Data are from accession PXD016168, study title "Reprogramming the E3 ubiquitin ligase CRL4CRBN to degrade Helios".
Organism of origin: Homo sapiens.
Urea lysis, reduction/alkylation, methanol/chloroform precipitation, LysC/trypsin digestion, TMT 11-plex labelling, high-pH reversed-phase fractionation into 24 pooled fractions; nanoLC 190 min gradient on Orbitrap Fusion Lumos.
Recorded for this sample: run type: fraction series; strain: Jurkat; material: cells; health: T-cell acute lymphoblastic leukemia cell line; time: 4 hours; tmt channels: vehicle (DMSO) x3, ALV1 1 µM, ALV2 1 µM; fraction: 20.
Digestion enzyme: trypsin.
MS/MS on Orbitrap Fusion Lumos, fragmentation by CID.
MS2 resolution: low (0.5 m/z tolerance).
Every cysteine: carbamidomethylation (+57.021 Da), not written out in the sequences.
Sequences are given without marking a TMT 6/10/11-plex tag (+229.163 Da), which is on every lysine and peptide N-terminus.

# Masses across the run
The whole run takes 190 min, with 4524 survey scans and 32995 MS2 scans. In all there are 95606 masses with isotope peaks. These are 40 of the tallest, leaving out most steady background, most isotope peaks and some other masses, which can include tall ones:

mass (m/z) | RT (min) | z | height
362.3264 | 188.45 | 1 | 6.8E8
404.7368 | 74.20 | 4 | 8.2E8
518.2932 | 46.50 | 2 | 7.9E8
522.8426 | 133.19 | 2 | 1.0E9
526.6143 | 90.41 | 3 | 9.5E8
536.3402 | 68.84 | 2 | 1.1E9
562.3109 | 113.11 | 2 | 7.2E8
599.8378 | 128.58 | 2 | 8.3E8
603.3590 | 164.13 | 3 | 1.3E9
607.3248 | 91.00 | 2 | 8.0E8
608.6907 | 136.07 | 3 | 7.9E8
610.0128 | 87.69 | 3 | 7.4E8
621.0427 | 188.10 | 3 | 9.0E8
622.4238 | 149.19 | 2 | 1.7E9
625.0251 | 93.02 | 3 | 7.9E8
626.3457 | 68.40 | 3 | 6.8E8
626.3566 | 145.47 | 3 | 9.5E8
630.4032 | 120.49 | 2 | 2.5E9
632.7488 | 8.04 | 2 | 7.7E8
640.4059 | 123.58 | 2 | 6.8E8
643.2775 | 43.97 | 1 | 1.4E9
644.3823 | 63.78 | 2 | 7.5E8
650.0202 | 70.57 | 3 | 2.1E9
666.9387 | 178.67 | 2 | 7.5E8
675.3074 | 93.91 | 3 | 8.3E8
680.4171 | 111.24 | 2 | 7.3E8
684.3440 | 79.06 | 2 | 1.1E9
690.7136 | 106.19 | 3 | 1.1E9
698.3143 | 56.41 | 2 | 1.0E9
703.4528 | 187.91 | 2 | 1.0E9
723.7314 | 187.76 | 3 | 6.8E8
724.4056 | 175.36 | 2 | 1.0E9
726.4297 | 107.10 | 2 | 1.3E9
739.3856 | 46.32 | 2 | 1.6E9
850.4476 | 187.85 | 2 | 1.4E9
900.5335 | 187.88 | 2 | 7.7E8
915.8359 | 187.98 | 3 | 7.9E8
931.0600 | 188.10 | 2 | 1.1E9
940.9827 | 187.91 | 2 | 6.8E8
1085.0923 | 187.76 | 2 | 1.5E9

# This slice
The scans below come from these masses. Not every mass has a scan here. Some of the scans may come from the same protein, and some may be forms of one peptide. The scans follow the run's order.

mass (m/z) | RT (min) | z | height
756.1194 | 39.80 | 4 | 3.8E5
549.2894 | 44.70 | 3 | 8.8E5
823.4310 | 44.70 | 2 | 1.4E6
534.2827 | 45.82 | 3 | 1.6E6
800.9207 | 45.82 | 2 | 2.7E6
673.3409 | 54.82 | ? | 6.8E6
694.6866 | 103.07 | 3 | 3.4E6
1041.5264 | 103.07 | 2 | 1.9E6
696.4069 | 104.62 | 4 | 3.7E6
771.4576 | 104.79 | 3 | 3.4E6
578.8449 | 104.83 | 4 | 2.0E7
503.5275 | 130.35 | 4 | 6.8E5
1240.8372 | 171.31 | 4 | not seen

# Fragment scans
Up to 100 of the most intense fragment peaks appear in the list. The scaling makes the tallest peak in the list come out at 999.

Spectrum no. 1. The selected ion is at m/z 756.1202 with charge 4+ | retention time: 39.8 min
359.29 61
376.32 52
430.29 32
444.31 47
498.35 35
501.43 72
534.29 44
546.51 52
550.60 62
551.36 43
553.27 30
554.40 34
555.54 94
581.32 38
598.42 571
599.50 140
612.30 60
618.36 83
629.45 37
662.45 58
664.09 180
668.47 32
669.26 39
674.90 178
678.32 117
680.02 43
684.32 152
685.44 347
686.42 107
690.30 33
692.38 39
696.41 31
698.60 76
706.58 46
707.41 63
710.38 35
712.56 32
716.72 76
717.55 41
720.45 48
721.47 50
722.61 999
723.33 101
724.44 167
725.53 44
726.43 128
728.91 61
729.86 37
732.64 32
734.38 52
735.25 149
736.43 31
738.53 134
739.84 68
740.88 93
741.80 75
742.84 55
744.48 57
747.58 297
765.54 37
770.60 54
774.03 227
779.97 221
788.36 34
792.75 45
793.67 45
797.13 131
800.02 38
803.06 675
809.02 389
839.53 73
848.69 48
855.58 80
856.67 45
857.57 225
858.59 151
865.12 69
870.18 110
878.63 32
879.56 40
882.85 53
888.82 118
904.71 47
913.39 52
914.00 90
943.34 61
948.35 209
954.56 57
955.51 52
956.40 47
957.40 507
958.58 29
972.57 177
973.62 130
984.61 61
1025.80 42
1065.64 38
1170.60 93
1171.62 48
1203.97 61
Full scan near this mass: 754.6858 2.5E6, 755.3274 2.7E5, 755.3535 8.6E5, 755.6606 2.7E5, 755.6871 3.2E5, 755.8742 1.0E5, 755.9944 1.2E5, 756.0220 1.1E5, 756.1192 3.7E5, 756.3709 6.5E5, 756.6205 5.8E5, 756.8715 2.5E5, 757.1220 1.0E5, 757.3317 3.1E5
Best candidate: QITGPEEADRPPSMSSHDTASPAAPSR
P(correct): 99%
Next best: n/a
Protein: Regulator of G-protein signaling 19 (RGS19, P49795)
Annotated peaks: y3 = 359.29 | y4 = 430.29 | b3-H2O = 554.40 | y6 = 598.42 | y6 13C = 599.50 | y18+++ = 618.36 | b4 = 629.45 | b10++ = 664.09 | b17+++ = 684.32 | y7 = 685.44 | y7 13C = 686.42 | b18+++ = 722.61 | y21+++ = 723.33 | b5 = 726.43 | y8-H2O = 738.53 | b20+++ = 779.97 | y16++ = 800.02 | b21+++ = 809.02 | b6 = 855.58 | b6 13C = 856.67 | y9 = 857.57 | y9 13C = 858.59 | b14++ = 870.18 | b24+++ or y26+++ = 888.82 | y10-H2O = 954.56 | b16++ = 957.40 | y10 = 972.57 | y10 13C = 973.62 | b7 = 984.61 | b9 = 1170.60 | b9 13C = 1171.62

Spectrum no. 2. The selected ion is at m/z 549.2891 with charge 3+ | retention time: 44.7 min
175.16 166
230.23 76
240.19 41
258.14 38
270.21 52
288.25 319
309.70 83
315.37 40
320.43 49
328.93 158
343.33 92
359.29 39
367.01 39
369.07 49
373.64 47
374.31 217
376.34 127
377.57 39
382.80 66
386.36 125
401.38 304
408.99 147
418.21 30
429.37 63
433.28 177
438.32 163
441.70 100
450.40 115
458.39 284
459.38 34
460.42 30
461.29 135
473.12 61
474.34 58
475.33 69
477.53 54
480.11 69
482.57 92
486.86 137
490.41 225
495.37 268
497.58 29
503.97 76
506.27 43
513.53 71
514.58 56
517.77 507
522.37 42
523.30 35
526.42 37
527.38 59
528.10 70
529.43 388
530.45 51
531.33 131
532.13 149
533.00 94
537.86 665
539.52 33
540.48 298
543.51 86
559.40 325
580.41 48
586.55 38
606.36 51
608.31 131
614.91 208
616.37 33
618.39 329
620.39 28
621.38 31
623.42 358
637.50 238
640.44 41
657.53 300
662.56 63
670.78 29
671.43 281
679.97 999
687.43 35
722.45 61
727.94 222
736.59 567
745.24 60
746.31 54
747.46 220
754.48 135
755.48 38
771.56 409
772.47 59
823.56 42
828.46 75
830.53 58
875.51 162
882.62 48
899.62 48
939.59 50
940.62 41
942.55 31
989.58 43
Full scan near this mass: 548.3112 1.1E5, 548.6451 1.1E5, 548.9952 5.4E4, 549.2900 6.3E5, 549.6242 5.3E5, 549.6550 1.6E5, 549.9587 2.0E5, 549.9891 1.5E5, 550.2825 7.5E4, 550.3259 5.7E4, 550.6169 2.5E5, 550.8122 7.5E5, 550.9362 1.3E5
Best candidate: EVCEQNQQLLR
P(correct): 99%
Next best: n/a
Protein: Chromosome-associated kinesin KIF4A (KIF4A, O95239)
Annotated peaks: y1 = 175.16 | y2 = 288.25 | b1 = 359.29 | b4++ = 374.31 | y6++ = 386.36 | y3 = 401.38 | b5++ = 438.32 | y7++ = 450.40 | b2 = 458.39 | b2 13C = 459.38 | b6++ = 495.37 | y4 = 529.43 | y4 13C = 530.45 | precursor-H2O+++ = 543.51 | b7++ = 559.40 | b3 = 618.39 | b8++ = 623.42 | y5 = 657.53 | b9++ = 679.97 | b10++ = 736.59 | b4 = 747.46 | y6-NH3 = 754.48 | y6-NH3 13C = 755.48 | y6 = 771.56 | y6 13C = 772.47 | b5 = 875.51 | y7 = 899.62 | b6 = 989.58

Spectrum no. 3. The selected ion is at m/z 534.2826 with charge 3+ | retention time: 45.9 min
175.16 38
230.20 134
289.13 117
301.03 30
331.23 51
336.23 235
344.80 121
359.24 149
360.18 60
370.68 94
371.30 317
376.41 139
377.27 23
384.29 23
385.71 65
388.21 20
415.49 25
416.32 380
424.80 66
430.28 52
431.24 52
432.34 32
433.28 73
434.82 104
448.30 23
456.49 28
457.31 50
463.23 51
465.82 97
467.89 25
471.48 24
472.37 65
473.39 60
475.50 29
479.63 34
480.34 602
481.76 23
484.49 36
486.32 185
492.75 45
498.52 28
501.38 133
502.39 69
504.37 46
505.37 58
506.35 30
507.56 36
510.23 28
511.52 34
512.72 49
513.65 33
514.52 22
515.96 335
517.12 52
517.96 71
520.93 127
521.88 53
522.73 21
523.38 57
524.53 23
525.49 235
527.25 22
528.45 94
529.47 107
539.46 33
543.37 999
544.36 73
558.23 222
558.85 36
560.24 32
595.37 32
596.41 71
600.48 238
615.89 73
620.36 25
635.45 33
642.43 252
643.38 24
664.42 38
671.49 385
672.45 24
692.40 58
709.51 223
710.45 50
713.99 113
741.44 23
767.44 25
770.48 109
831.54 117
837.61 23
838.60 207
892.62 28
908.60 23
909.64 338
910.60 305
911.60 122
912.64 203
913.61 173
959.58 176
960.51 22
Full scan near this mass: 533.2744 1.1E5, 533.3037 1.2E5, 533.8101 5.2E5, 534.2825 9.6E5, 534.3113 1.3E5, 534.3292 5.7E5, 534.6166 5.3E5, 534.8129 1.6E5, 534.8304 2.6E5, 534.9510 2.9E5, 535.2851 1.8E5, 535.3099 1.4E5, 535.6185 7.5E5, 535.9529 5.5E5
Best candidate: EAVAACQVGDPVR
P(correct): 99%
Next best: n/a
Protein: Trafficking protein particle complex subunit 9 (TRAPPC9, Q96Q05)
Annotated peaks: y1 = 175.16 | b5++ = 336.23 | b1 = 359.24 | y3 = 371.30 | b6++ = 416.32 | b2 = 430.28 | y8++ = 465.82 | b7++ = 480.34 | y4 = 486.32 | a3 or y9++ = 501.38 | b8-H2O++ = 520.93 | b3 = 529.47 | y5 = 543.37 | y5 13C = 544.36 | b9++ = 558.23 | b4 = 600.48 | y6 = 642.43 | y6 13C = 643.38 | b5 = 671.49 | b5 13C = 672.45 | b12++ = 713.99 | y7 = 770.48 | b6 = 831.54 | b7 = 959.58 | b7 13C = 960.51

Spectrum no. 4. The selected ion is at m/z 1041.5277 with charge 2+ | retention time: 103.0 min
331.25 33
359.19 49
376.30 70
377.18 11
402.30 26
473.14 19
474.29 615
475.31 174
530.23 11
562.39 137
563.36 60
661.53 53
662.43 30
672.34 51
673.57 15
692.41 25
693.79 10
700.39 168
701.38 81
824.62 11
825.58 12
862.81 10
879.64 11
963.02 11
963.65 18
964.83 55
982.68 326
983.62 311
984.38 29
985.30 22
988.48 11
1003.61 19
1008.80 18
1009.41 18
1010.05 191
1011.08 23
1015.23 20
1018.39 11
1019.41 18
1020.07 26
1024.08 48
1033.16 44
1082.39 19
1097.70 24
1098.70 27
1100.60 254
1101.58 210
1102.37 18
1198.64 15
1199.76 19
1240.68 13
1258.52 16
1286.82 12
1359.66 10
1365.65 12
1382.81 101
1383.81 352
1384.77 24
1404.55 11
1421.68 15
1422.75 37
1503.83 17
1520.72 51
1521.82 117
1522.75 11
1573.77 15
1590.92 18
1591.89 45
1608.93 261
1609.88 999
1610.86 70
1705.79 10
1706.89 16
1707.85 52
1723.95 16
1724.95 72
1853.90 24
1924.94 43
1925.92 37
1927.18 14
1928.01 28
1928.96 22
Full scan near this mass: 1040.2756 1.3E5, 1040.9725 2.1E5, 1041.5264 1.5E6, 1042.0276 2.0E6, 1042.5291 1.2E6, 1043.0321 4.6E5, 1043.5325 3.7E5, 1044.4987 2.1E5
Best candidate: EDPEPSTDGTYVWK
P(correct): 99%
Next best: n/a
Protein: Prenylcysteine oxidase 1 (PCYOX1, Q9UHG3)
Annotated peaks: a1 = 331.25 | b1 = 359.19 | y1 = 376.30 | y1 13C = 377.18 | b2 = 474.29 | b2 13C = 475.31 | y2 = 562.39 | y2 13C = 563.36 | y3 = 661.53 | y3 13C = 662.43 | a4 = 672.34 | b4 = 700.39 | b4 13C = 701.38 | y6 = 982.68 | y7 = 1097.70 | b8 = 1100.60 | b8 13C = 1101.58 | y10 = 1382.81 | b12 = 1520.72 | y12-NH3 = 1591.89 | y12 = 1608.93

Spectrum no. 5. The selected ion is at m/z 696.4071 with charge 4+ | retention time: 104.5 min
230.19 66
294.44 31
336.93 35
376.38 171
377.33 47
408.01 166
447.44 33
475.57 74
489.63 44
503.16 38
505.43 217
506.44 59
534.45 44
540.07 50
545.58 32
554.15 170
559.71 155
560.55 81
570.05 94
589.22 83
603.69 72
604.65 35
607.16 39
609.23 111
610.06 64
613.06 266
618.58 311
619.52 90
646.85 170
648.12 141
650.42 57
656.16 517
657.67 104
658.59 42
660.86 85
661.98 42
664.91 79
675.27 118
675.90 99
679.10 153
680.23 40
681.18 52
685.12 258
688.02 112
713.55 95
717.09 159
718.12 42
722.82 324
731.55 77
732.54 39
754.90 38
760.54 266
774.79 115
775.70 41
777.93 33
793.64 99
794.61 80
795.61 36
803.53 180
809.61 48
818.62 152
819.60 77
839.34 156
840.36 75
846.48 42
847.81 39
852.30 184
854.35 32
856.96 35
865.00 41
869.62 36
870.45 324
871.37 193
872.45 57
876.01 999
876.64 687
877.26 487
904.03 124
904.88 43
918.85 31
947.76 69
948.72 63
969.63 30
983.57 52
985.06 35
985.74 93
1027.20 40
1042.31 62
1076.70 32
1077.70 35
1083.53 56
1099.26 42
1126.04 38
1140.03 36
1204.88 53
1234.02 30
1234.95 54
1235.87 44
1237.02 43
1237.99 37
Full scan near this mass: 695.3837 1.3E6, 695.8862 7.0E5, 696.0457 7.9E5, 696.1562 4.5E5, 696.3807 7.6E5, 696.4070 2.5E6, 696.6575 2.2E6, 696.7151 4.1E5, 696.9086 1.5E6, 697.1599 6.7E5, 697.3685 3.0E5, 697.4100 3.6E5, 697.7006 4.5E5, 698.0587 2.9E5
Best candidate: KLNYEENKEESLLEK
P(correct): 99%
Next best: n/a
Protein: Structural maintenance of chromosomes protein 2 (SMC2, O95347)
Annotated peaks: y1 = 376.38 | y1 13C = 377.33 | b3++ = 408.01 | y2 = 505.43 | y2 13C = 506.44 | b5++ = 554.15 | a1 or y10+++ = 559.71 | b8+++ = 570.05 | b9+++ = 613.06 | y3 = 618.58 | y3 13C = 619.52 | b10+++ = 656.16 | b7++ = 675.27 | b11+++ = 685.12 | y4-H2O = 713.55 | b12+++ = 722.82 | y4 = 731.55 | y4 13C = 732.54 | b13+++ = 760.54 | y9++ = 774.79 | b14+++ = 803.53 | y5 = 818.62 | y5 13C = 819.60 | y10++ = 839.34 | y6 = 947.76 | y13++ = 1042.31 | y7 = 1076.70

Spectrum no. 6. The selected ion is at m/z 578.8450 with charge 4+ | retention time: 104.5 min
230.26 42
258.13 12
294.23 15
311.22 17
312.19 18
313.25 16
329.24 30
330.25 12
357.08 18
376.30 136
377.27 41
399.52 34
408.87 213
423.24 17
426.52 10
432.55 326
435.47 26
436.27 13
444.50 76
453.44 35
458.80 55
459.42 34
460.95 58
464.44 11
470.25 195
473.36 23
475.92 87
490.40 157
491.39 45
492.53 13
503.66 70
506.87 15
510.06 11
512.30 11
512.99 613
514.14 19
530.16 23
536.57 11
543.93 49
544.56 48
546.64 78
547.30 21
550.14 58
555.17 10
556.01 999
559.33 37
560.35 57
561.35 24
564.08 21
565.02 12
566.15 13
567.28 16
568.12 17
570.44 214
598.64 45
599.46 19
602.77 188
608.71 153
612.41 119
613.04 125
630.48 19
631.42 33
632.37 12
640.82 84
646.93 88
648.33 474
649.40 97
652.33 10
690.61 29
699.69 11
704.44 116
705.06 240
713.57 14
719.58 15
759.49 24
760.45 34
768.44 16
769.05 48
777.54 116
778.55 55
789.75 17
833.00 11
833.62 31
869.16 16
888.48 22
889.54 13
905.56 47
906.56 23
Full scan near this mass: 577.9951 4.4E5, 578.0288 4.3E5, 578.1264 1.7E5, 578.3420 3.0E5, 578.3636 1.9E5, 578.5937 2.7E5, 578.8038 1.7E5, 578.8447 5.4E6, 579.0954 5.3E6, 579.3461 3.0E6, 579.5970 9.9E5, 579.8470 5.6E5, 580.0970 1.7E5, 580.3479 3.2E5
Best candidate: KITDGLHALQEASNK
P(correct): 99%
Next best: n/a
Protein: Structural maintenance of chromosomes protein 2 (SMC2, O95347)
Annotated peaks: y1 = 376.30 | y1 13C = 377.27 | b7+++ = 408.87 | b8+++ = 432.55 | b9+++ = 470.25 | y2-NH3 = 473.36 | y2 = 490.40 | y2 13C = 491.39 | b10+++ = 512.99 | b11+++ = 556.01 | y3-NH3 = 560.35 | y3-NH3 13C = 561.35 | b13+++ = 608.71 | b7++ = 612.41 | y4-NH3 = 631.42 | y4-NH3 13C = 632.37 | y4 = 648.33 | y4 13C = 649.40 | b9++ = 704.44 | y5 = 777.54 | y5 13C = 778.55 | y6 = 905.56 | y6 13C = 906.56

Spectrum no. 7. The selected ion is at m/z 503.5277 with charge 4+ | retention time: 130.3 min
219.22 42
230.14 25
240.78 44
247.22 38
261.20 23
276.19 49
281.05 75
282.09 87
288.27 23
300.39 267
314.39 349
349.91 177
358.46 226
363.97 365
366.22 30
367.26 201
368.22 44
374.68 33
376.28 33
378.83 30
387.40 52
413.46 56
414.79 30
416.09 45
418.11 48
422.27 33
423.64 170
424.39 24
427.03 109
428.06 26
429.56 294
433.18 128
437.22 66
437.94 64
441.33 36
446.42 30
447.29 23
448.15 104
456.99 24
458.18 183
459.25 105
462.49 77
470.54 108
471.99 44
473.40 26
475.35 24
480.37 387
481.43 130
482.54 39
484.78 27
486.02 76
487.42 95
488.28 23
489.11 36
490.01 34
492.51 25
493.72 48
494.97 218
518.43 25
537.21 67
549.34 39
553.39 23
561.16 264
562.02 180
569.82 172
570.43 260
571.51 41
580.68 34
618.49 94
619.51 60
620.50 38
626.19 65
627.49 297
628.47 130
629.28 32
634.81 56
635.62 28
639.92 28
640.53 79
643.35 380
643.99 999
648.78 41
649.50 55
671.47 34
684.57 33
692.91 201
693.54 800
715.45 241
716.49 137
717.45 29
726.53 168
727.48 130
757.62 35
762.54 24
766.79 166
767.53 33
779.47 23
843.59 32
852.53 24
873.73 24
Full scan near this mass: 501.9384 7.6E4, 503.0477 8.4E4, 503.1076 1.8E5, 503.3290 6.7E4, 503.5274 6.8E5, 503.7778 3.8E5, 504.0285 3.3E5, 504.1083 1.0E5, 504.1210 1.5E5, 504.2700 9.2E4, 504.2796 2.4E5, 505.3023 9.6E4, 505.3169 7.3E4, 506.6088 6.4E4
Best candidate: HIFVFQASHPLSWGR
P(correct): 99%
Next best: n/a
Protein: Phosphatidylserine synthase 1 (PTDSS1, P48651)
Annotated peaks: b3++ = 314.39 | y6++ = 358.46 | b4++ = 363.97 | b1 = 367.26 | b1 13C = 368.22 | y7++ = 427.03 | y11+++ = 429.56 | y8++ = 470.54 | b2 = 480.37 | b2 13C = 481.43 | y10++ = 569.82 | y5 = 618.49 | b3 = 627.49 | b3 13C = 628.47 | y11++ = 643.35 | y12++ = 692.91 | y6 = 715.45 | y6 13C = 716.49 | b4 = 726.53 | y13++ = 766.79 | y7 = 852.53

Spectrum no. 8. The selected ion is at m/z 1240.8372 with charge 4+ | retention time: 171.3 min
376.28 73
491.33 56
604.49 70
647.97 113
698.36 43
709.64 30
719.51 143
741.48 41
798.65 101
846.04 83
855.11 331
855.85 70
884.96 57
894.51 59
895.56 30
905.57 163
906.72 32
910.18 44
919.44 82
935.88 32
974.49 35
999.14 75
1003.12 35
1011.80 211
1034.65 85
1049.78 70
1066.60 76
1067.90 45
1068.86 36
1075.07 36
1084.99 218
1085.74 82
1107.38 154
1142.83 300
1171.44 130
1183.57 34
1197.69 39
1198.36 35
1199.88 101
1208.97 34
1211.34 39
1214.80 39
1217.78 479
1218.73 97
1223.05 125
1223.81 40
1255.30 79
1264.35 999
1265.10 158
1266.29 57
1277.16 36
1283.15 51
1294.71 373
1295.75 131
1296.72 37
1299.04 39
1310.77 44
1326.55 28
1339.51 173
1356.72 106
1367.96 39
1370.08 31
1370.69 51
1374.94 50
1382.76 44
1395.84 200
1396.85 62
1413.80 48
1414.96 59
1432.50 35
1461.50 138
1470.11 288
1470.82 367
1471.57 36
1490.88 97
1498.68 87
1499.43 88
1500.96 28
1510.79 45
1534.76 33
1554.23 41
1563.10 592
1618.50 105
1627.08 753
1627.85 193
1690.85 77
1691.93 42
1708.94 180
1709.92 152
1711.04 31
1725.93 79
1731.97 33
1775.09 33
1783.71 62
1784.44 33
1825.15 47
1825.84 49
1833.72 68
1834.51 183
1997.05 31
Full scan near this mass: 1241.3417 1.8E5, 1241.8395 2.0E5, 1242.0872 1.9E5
Best candidate: MQELYGDGKDGDTQTDAGGEPDSLGQQPTDTPYEWDLDK
P(correct): 99%
Next best: n/a
Protein: 17S U2 SnRNP complex component HTATSF1 (HTATSF1, O43719)
Annotated peaks: y1 = 376.28 | y2 = 491.33 | y3 = 604.49 | y8++ = 647.97 | y4 = 719.51 | b10++ = 798.65 | y12++ = 855.11 | b5 = 894.51 | b5 13C = 895.56 | y5 = 905.57 | y5 13C = 906.72 | b14++ = 999.14 | y15++ = 1011.80 | y6 = 1034.65 | b7 = 1066.60 | b16++ = 1107.38 | b17++ = 1142.83 | b18++ = 1171.44 | y7 = 1197.69 | b19++ = 1199.88 | y19++ = 1217.78 | b20++ = 1264.35 | y8 = 1294.71 | y8 13C = 1295.75 | y21++ = 1310.77 | y22++ = 1339.51 | y34+++ = 1356.72 | y23++ = 1374.94 | y9 = 1395.84 | y9 13C = 1396.85 | b23++ = 1413.80 | b24-H2O++ = 1461.50 | b24++ = 1470.11 | b25++ = 1498.68 | y10 = 1510.79 | b26++ = 1563.10 | b27++ = 1627.08 | y12-H2O = 1690.85 | y12 = 1708.94 | y12 13C = 1709.92 | b29++ = 1725.93 | b14 = 1997.05

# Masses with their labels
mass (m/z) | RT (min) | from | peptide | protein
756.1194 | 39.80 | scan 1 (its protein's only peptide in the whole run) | QITGPEEADRPPSMSSHDTASPAAPSR | RGS19 (rests on one peptide)
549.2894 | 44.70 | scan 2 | EVCEQNQQLLR | KIF4A
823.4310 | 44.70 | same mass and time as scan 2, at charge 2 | EVCEQNQQLLR | KIF4A
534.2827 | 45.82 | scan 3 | EAVAACQVGDPVR | TRAPPC9
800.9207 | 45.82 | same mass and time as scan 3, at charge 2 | EAVAACQVGDPVR | TRAPPC9
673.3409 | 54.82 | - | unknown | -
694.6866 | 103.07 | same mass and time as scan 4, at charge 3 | EDPEPSTDGTYVWK | PCYOX1
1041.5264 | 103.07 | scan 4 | EDPEPSTDGTYVWK | PCYOX1
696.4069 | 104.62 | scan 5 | KLNYEENKEESLLEK | SMC2
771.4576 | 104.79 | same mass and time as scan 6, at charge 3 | KITDGLHALQEASNK | SMC2
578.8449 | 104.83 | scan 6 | KITDGLHALQEASNK | SMC2
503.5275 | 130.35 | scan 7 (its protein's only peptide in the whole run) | HIFVFQASHPLSWGR | PTDSS1 (rests on one peptide)
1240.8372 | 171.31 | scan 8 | MQELYGDGKDGDTQTDAGGEPDSLGQQPTDTPYEWDLDK | HTATSF1

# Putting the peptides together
- Scans 5 and 6: 2 peptides of Structural maintenance of chromosomes protein 2 (SMC2, O95347). These scans cover residues 354-368 and 467-481 of its 1197 residues.